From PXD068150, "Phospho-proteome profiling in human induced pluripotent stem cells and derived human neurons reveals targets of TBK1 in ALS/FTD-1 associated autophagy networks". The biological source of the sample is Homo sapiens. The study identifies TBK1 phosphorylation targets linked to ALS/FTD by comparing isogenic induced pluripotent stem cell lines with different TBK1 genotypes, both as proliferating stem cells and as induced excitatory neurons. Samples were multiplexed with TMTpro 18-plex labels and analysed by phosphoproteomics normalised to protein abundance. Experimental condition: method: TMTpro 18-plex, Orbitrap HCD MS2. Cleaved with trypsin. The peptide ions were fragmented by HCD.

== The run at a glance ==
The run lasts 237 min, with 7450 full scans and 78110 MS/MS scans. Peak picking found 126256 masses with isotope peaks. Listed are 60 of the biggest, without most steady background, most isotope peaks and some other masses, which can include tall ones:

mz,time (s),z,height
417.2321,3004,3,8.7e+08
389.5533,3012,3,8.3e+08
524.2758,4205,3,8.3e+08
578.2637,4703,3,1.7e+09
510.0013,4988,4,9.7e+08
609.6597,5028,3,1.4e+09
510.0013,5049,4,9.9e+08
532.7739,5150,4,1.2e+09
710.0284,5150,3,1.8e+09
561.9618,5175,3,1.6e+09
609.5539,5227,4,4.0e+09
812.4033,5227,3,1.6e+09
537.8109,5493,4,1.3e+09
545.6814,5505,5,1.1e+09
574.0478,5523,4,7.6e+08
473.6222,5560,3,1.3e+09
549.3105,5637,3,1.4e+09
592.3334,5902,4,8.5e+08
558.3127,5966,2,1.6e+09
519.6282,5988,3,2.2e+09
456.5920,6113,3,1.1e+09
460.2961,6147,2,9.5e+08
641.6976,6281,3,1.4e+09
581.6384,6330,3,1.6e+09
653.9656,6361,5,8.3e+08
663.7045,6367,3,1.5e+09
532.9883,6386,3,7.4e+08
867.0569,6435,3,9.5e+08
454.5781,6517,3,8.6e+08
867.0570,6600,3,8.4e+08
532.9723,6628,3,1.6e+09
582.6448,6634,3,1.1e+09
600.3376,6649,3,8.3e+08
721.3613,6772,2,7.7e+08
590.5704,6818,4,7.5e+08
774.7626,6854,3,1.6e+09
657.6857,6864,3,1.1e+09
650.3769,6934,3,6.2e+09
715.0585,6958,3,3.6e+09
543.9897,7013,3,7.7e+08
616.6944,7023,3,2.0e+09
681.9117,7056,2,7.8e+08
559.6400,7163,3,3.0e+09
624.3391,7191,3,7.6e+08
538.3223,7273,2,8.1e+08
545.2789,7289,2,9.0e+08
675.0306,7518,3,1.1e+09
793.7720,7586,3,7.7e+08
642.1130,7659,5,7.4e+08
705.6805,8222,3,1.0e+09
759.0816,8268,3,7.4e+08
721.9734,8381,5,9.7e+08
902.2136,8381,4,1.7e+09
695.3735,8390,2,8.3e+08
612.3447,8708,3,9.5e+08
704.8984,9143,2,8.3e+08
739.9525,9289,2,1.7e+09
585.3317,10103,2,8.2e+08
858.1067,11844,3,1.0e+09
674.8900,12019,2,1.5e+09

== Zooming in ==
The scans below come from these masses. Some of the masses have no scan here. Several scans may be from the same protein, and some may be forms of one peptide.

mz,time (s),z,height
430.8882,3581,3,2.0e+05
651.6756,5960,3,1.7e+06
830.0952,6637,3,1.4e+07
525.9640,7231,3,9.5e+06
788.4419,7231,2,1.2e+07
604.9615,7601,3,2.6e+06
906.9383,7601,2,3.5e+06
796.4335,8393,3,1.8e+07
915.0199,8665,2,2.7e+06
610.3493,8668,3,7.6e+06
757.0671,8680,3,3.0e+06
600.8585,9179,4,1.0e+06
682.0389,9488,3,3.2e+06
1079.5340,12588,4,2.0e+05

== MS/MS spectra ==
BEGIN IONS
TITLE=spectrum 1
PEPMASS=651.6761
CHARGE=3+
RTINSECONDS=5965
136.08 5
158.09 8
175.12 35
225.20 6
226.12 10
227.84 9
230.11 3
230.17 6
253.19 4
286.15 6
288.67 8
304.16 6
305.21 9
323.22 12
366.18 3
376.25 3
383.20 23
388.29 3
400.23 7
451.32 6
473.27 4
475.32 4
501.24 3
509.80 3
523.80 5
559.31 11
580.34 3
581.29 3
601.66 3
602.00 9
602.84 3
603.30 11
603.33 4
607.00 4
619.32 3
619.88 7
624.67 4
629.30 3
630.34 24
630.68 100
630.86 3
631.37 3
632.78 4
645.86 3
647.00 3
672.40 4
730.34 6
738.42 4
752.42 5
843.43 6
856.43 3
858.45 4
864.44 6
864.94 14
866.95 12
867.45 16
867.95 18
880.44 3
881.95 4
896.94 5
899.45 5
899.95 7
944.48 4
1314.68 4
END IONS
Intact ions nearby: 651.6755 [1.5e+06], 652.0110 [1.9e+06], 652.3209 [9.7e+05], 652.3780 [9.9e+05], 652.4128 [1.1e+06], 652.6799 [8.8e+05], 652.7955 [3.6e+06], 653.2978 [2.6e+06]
Match: [TMTpro]-RDIQQTLTQNM[Oxidation]ER (0.99)
Assigned peaks:
m/z 175.12: y1
m/z 304.16: y2
m/z 288.67: b2^2
m/z 473.27: b5^2
m/z 523.80: b6^2
m/z 580.34: b7^2
m/z 630.86: b8^2
m/z 158.09: y1-NH3
m/z 286.15: y2-H2O
m/z 501.24: y4-CH4SO
m/z 629.30: y5-CH4SO
m/z 730.34: y6-CH4SO
m/z 843.43: y7-CH4SO
m/z 944.48: y8-CH4SO
m/z 559.31: b2-NH3
m/z 672.40: b3-NH3
m/z 630.34: precursor-CH4SO^3
m/z 305.21: whole tag
m/z 631.37: b8^2 13C

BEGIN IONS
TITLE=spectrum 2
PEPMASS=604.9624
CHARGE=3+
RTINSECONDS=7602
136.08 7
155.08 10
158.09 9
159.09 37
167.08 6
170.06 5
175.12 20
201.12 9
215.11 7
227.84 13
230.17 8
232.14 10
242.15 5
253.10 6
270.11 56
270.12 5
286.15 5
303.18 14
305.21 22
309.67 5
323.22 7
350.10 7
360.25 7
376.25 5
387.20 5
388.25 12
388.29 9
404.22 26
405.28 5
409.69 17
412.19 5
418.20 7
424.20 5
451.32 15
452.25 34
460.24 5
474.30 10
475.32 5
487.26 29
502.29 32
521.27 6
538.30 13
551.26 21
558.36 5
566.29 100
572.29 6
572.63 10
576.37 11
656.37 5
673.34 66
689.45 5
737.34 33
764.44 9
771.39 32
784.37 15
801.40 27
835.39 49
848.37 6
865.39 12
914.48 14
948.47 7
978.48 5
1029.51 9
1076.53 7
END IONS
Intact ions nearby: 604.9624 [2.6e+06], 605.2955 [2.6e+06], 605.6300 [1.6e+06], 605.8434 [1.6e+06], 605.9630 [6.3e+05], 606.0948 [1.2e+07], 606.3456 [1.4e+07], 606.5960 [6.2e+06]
Match: [TMTpro]-M[Oxidation]NPGDLQWM[Oxidation]TAGR (0.99)
Assigned peaks:
m/z 175.12: y1
m/z 232.14: y2
m/z 303.18: y3
m/z 404.22: y4
m/z 551.26: y5
m/z 737.34: y6
m/z 865.39: y7
m/z 978.48: y8
m/z 452.25: b1
m/z 566.29: b2
m/z 835.39: b5
m/z 948.47: b6
m/z 1076.53: b7
m/z 158.09: y1-NH3
m/z 215.11: y2-NH3
m/z 286.15: y3-NH3
m/z 387.20: y4-NH3
m/z 487.26: y5-CH4SO
m/z 673.34: y6-CH4SO
m/z 801.40: y7-CH4SO
m/z 848.37: y7-NH3
m/z 424.20: y7-H2O^2
m/z 914.48: y8-CH4SO
m/z 1029.51: y9-CH4SO
m/z 502.29: b2-CH4SO
m/z 656.37: b4-CH4SO
m/z 771.39: b5-CH4SO
m/z 538.30: a2
m/z 155.08: internal-PG
m/z 242.15: internal-LQ
m/z 270.11: internal-PGD
m/z 159.09: immonium W
m/z 305.21: whole tag

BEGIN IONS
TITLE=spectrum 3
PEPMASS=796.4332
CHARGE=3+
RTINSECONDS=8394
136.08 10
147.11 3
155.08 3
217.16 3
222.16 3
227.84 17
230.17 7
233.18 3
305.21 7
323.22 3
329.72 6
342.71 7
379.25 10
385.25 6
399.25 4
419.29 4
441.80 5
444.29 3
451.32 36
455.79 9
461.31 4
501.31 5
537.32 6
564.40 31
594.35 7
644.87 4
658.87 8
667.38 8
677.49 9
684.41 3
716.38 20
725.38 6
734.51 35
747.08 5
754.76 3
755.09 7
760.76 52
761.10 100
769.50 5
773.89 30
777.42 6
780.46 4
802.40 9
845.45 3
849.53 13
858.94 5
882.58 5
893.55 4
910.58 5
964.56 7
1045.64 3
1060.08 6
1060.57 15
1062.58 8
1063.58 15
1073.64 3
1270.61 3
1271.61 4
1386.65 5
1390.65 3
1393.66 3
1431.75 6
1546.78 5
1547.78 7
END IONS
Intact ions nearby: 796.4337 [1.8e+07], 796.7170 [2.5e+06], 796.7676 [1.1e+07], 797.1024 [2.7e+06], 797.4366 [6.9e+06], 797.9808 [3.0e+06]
Match: none found

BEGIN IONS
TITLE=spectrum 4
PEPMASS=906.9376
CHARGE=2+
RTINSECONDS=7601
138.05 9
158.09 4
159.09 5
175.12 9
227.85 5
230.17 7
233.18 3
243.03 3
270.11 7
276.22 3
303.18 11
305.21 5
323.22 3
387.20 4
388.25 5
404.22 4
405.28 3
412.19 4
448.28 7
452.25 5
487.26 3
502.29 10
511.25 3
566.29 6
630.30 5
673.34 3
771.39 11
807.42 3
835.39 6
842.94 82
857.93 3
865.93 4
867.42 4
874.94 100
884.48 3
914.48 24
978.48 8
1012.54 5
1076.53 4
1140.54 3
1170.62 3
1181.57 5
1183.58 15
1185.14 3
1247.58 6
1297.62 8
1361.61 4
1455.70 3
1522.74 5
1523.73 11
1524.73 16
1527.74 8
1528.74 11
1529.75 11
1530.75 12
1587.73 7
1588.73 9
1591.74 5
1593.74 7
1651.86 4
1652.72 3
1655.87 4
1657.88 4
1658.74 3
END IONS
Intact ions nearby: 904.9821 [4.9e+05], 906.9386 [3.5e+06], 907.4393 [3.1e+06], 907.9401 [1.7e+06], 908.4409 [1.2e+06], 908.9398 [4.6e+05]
Same neutral mass as scan 2, at another charge and at about the same time. Shared peaks include that scan's b1, b2, b5, b7, y1, y3, y4 and y8.
Match: [TMTpro]-M[Oxidation]NPGDLQWM[Oxidation]TAGR (0.90)
Assigned peaks:
m/z 175.12: y1
m/z 303.18: y3
m/z 404.22: y4
m/z 978.48: y8
m/z 1247.58: y11
m/z 1361.61: y12
m/z 452.25: b1
m/z 566.29: b2
m/z 835.39: b5
m/z 1076.53: b7
m/z 158.09: y1-NH3
m/z 387.20: y4-NH3
m/z 487.26: y5-CH4SO
m/z 673.34: y6-CH4SO
m/z 914.48: y8-CH4SO
m/z 1183.58: y11-CH4SO
m/z 1297.62: y12-CH4SO
m/z 502.29: b2-CH4SO
m/z 771.39: b5-CH4SO
m/z 884.48: b6-CH4SO
m/z 1012.54: b7-CH4SO
m/z 874.94: precursor-CH4SO^2
m/z 159.09: immonium W
m/z 305.21: whole tag

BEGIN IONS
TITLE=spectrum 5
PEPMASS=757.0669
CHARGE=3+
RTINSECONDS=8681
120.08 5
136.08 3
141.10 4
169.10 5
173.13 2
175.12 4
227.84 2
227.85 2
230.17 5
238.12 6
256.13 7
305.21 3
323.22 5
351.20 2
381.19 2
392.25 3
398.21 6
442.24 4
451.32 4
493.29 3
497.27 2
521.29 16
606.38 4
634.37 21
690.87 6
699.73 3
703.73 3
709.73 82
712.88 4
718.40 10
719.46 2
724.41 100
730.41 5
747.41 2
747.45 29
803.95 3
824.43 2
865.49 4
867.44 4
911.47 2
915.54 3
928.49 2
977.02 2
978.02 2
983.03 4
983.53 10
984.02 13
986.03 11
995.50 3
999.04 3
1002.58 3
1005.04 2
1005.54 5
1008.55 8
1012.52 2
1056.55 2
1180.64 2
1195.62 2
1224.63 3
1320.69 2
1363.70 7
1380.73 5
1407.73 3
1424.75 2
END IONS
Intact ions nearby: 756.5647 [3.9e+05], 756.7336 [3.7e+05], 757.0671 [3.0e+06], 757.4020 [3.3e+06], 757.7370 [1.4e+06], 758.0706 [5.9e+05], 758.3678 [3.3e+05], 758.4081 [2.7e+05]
Match: [TMTpro]-SEILPASLQSATARPTS[Phospho]R (0.70); else [TMTpro]-SEILPASLQSATARPT[Phospho]SR (0.25)
Assigned peaks for the first candidate:
m/z 175.12: y1
m/z 392.25: b1
m/z 521.29: b2
m/z 634.37: b3
m/z 747.45: b4
m/z 915.54: b6
m/z 1002.58: b7
m/z 865.49: b14^2
m/z 442.24: y4-H3PO4
m/z 928.49: y9-H3PO4
m/z 1056.55: y10-H3PO4
m/z 1424.75: y14-H3PO4
m/z 712.88: y14-H3PO4^2
m/z 999.04: b17-H3PO4^2
m/z 493.29: a2
m/z 606.38: a3
m/z 719.46: a4
m/z 724.41: precursor-H3PO4^3
m/z 141.10: internal-PA-CO
m/z 169.10: internal-PA
m/z 238.12: internal-PAS-H2O
m/z 256.13: internal-PAS
m/z 497.27: internal-PASLQ
m/z 305.21: whole tag

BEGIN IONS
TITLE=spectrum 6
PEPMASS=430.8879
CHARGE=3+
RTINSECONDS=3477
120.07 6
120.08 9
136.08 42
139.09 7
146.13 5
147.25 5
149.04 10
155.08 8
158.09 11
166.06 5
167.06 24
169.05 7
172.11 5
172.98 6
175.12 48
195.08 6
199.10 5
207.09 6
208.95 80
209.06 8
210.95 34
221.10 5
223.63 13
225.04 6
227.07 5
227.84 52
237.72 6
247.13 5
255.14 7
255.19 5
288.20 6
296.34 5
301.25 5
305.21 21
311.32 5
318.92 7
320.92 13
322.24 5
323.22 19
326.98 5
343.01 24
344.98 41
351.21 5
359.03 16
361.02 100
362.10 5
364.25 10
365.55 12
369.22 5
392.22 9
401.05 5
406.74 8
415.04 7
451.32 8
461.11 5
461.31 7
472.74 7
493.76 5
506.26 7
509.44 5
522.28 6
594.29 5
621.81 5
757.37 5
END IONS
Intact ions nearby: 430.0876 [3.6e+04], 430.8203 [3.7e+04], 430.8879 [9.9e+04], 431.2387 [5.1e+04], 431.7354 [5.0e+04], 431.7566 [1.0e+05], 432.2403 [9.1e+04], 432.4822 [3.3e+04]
Match: no reliable match

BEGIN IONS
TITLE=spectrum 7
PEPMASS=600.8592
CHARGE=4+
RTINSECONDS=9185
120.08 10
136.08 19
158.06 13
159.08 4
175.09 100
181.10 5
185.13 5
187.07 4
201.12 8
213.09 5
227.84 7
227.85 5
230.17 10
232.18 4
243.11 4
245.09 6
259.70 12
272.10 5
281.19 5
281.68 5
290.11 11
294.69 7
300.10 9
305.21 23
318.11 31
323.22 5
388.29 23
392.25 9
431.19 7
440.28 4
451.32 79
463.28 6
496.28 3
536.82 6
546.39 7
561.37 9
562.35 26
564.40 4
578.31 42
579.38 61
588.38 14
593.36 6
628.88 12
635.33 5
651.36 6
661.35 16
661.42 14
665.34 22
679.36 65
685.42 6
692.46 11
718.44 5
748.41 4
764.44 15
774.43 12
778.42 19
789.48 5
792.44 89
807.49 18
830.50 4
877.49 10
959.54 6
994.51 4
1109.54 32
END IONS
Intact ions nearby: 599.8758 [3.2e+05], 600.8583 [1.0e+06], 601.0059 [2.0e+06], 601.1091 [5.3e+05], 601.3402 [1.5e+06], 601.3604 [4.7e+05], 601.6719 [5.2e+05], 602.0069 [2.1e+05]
Match: K[TMTpro]LDAGNQLALIEELHK[TMTpro] (0.98)
Assigned peaks:
m/z 451.32: y1
m/z 588.38: y2
m/z 294.69: y2^2
m/z 830.50: y4
m/z 959.54: y5
m/z 536.82: y6^2
m/z 593.36: y7^2
m/z 628.88: y8^2
m/z 685.42: y9^2
m/z 546.39: b2
m/z 661.42: b3
m/z 789.48: b5
m/z 305.21: whole tag

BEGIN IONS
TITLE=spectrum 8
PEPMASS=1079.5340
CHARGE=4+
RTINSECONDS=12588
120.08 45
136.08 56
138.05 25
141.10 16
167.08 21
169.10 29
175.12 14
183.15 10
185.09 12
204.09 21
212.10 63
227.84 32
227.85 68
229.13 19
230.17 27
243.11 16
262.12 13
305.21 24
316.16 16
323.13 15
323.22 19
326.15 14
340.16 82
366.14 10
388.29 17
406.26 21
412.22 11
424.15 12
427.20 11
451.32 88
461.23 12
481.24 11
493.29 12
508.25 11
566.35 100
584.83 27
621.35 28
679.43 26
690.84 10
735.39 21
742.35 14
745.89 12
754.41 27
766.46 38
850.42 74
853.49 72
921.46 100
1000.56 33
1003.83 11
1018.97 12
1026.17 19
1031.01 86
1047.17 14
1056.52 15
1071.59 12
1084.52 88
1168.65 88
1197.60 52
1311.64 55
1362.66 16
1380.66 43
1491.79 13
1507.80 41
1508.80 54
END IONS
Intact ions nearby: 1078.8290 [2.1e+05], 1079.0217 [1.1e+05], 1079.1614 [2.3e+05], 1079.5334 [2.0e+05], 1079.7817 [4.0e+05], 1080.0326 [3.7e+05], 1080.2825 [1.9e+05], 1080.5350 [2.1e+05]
Match: [TMTpro]-TSQNDAYLNS[Phospho]PSLNFVTDNQTLPNQPAFSSIDK[TMTpro] (0.95)
Assigned peaks:
m/z 451.32: y1
m/z 566.35: y2
m/z 679.43: y3
m/z 766.46: y4
m/z 853.49: y5
m/z 1000.56: y6
m/z 1071.59: y7
m/z 1168.65: y8
m/z 584.83: y8^2
m/z 1507.80: y11
m/z 754.41: y11^2
m/z 406.26: b1
m/z 493.29: b2
m/z 621.35: b3
m/z 735.39: b4
m/z 850.42: b5
m/z 921.46: b6
m/z 1084.52: b7
m/z 1197.60: b8
m/z 1311.64: b9
m/z 745.89: y11-NH3^2
m/z 1380.66: b10-H3PO4
m/z 1056.52: a7
m/z 141.10: internal-PA-CO
m/z 167.08: internal-PS-H2O
m/z 169.10: internal-PA
m/z 185.09: internal-PS
m/z 212.10: internal-PN
m/z 243.11: internal-QN
m/z 262.12: internal-NF
m/z 316.16: internal-PAF
m/z 340.16: internal-PNQ
m/z 412.22: internal-PSLN
m/z 508.25: internal-PNQPA
m/z 120.08: immonium F
m/z 136.08: immonium Y
m/z 305.21: whole tag
m/z 1508.80: y11 13C

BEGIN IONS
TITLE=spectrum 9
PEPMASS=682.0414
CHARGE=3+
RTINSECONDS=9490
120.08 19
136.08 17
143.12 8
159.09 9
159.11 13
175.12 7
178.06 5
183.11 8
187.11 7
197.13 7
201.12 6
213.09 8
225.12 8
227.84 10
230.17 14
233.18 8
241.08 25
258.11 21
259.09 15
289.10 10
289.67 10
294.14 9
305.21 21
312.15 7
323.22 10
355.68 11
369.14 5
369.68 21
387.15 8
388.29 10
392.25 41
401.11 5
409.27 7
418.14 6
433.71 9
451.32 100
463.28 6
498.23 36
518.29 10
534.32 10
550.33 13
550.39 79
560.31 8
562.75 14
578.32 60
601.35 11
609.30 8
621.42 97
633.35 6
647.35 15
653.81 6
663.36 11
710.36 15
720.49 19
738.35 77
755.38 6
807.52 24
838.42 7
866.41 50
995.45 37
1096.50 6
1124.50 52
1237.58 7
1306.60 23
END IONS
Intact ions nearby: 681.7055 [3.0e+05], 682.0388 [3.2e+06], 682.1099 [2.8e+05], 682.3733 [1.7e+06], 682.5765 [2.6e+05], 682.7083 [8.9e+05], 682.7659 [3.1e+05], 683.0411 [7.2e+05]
Match: [TMTpro]-SWC[Carbamidomethyl]QEELSVAVK[TMTpro] (0.99)
Assigned peaks:
m/z 451.32: y1
m/z 550.39: y2
m/z 621.42: y3
m/z 720.49: y4
m/z 807.52: y5
m/z 392.25: b1
m/z 578.32: b2
m/z 738.35: b3
m/z 866.41: b4
m/z 995.45: b5
m/z 1124.50: b6
m/z 1237.58: b7
m/z 560.31: b2-H2O
m/z 1306.60: b8-H2O
m/z 550.33: a2
m/z 710.36: a3
m/z 838.42: a4
m/z 1096.50: a6
m/z 159.11: internal-SV-CO
m/z 183.11: internal-LS-H2O
m/z 187.11: internal-SV
m/z 201.12: internal-LS
m/z 241.08: internal-EE-H2O
m/z 258.11: internal-QE
m/z 259.09: internal-EE
m/z 289.10: internal-C[Carbamidomethyl]Q
m/z 369.14: internal-QEE-H2O
m/z 387.15: internal-QEE
m/z 418.14: internal-C[Carbamidomethyl]QE
m/z 159.09: immonium W
m/z 305.21: whole tag

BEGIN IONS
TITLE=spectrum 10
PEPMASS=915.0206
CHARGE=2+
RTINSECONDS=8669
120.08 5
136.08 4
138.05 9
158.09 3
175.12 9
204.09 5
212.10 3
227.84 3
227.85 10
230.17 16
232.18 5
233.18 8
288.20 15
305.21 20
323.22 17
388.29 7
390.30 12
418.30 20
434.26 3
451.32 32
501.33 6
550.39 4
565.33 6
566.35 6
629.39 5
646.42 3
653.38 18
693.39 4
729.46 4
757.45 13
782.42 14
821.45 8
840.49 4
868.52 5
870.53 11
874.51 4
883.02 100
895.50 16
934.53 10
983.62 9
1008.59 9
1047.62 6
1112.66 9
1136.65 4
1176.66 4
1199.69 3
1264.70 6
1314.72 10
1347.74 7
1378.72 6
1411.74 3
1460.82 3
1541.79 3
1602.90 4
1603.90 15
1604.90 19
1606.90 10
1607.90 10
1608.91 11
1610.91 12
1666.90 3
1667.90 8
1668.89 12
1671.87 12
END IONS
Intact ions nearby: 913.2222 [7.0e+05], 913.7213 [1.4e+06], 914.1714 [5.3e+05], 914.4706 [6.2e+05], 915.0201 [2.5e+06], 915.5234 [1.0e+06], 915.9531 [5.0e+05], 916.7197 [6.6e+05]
Match: [TMTpro]-LM[Oxidation]QQLLESDK[TMTpro] (0.99)
Assigned peaks:
m/z 451.32: y1
m/z 566.35: y2
m/z 653.38: y3
m/z 782.42: y4
m/z 895.50: y5
m/z 1008.59: y6
m/z 1136.65: y7
m/z 1264.70: y8
m/z 1411.74: y9
m/z 418.30: b1
m/z 565.33: b2
m/z 693.39: b3
m/z 821.45: b4
m/z 934.53: b5
m/z 1047.62: b6
m/z 1176.66: b7
m/z 1378.72: b9
m/z 1347.74: y9-CH4SO
m/z 501.33: b2-CH4SO
m/z 629.39: b3-CH4SO
m/z 757.45: b4-CH4SO
m/z 870.53: b5-CH4SO
m/z 983.62: b6-CH4SO
m/z 1112.66: b7-CH4SO
m/z 1199.69: b8-CH4SO
m/z 1314.72: b9-CH4SO
m/z 390.30: a1
m/z 883.02: precursor-CH4SO^2
m/z 305.21: whole tag

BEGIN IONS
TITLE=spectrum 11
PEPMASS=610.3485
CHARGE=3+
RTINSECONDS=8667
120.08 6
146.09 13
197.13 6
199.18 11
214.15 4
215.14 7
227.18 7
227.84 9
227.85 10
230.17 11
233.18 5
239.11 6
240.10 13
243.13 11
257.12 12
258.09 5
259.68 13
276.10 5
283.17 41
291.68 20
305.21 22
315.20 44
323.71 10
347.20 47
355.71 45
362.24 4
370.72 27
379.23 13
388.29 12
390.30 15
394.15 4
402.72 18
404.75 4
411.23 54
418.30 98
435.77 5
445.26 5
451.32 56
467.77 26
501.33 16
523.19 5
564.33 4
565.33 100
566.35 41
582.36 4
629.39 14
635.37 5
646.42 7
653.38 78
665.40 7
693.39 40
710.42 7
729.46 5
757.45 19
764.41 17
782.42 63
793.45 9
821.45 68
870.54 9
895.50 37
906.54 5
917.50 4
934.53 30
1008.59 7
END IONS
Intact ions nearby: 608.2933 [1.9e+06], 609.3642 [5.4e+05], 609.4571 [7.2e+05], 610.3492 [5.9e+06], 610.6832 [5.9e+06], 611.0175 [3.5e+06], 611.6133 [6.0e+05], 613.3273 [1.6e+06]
The same neutral mass as scan 10, in a different charge state and at about the same time. Recurring here: scan 10's b4, b5, y1, y2, y3, y4, y5 and y6.
Match: [TMTpro]-LM[Oxidation]QQLLESDK[TMTpro] (0.99)
Assigned peaks:
m/z 451.32: y1
m/z 566.35: y2
m/z 653.38: y3
m/z 782.42: y4
m/z 895.50: y5
m/z 1008.59: y6
m/z 418.30: b1
m/z 565.33: b2
m/z 693.39: b3
m/z 821.45: b4
m/z 934.53: b5
m/z 635.37: y3-H2O
m/z 764.41: y4-H2O
m/z 501.33: b2-CH4SO
m/z 629.39: b3-CH4SO
m/z 757.45: b4-CH4SO
m/z 870.54: b5-CH4SO
m/z 917.50: b5-NH3
m/z 390.30: a1
m/z 665.40: a3
m/z 793.45: a4
m/z 906.54: a5
m/z 199.18: internal-LL-CO
m/z 215.14: internal-LE-CO
m/z 227.18: internal-LL
m/z 243.13: internal-LE
m/z 257.12: internal-QQ
m/z 276.10: internal-M[Oxidation]Q
m/z 305.21: whole tag

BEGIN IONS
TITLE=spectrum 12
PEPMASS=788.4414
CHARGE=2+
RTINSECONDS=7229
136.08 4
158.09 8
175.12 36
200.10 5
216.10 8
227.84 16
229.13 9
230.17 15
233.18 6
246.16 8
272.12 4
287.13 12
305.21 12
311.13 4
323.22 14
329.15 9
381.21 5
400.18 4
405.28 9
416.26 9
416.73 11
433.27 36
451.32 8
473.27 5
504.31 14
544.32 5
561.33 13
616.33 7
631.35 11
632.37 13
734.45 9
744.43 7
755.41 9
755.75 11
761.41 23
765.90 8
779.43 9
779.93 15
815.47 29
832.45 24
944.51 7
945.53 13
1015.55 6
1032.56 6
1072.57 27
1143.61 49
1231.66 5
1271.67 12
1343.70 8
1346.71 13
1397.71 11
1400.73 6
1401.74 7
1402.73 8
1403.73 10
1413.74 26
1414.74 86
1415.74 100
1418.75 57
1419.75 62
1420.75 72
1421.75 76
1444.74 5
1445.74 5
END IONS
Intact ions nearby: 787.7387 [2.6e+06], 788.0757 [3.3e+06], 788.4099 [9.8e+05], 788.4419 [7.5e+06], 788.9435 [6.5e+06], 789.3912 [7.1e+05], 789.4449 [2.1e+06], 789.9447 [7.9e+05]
Match: [TMTpro]-QAGAEALSQAVAR (0.99)
Assigned peaks:
m/z 175.12: y1
m/z 246.16: y2
m/z 416.26: y4
m/z 544.32: y5
m/z 631.35: y6
m/z 744.43: y7
m/z 815.47: y8
m/z 944.51: y9
m/z 1015.55: y10
m/z 1072.57: y11
m/z 1143.61: y12
m/z 433.27: b1
m/z 504.31: b2
m/z 561.33: b3
m/z 632.37: b4
m/z 761.41: b5
m/z 832.45: b6
m/z 945.53: b7
m/z 1032.56: b8
m/z 1231.66: b10
m/z 158.09: y1-NH3
m/z 229.13: y2-NH3
m/z 405.28: a1
m/z 779.43: precursor-H2O^2
m/z 779.93: precursor-NH3^2
m/z 200.10: internal-AGA
m/z 272.12: internal-AEA
m/z 287.13: internal-SQA
m/z 329.15: internal-AGAE
m/z 305.21: whole tag

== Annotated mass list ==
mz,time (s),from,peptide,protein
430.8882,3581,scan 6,unlabelled,-
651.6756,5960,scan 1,[TMTpro]-RDIQQTLTQNM[Oxidation]ER,XPO5
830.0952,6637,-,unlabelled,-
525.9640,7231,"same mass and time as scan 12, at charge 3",[TMTpro]-QAGAEALSQAVAR,GCN1
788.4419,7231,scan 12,[TMTpro]-QAGAEALSQAVAR,GCN1
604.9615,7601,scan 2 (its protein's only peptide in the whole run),[TMTpro]-M[Oxidation]NPGDLQWM[Oxidation]TAGR,PIR (rests on one peptide)
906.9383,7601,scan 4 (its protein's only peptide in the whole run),[TMTpro]-M[Oxidation]NPGDLQWM[Oxidation]TAGR,PIR (rests on one peptide)
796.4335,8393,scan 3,unlabelled,-
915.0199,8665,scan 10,[TMTpro]-LM[Oxidation]QQLLESDK[TMTpro],GCN1
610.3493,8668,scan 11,[TMTpro]-LM[Oxidation]QQLLESDK[TMTpro],GCN1
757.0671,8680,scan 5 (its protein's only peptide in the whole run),[TMTpro]-SEILPASLQSATARPTS[Phospho]R (site uncertain),NCOA1 (rests on one peptide)
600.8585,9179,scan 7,K[TMTpro]LDAGNQLALIEELHK[TMTpro],GCN1
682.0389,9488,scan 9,[TMTpro]-SWC[Carbamidomethyl]QEELSVAVK[TMTpro],GCN1
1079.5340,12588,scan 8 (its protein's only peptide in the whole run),[TMTpro]-TSQNDAYLNS[Phospho]PSLNFVTDNQTLPNQPAFSSIDK[TMTpro],ZNF148 (rests on one peptide)

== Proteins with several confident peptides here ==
- Scans 7, 9, 10, 11 and 12: 4 peptides of Stalled ribosome sensor GCN1 (GCN1, Q92616). These scans cover residues 937-948, 1177-1189, 1381-1390 and 2222-2237 of its 2671 residues.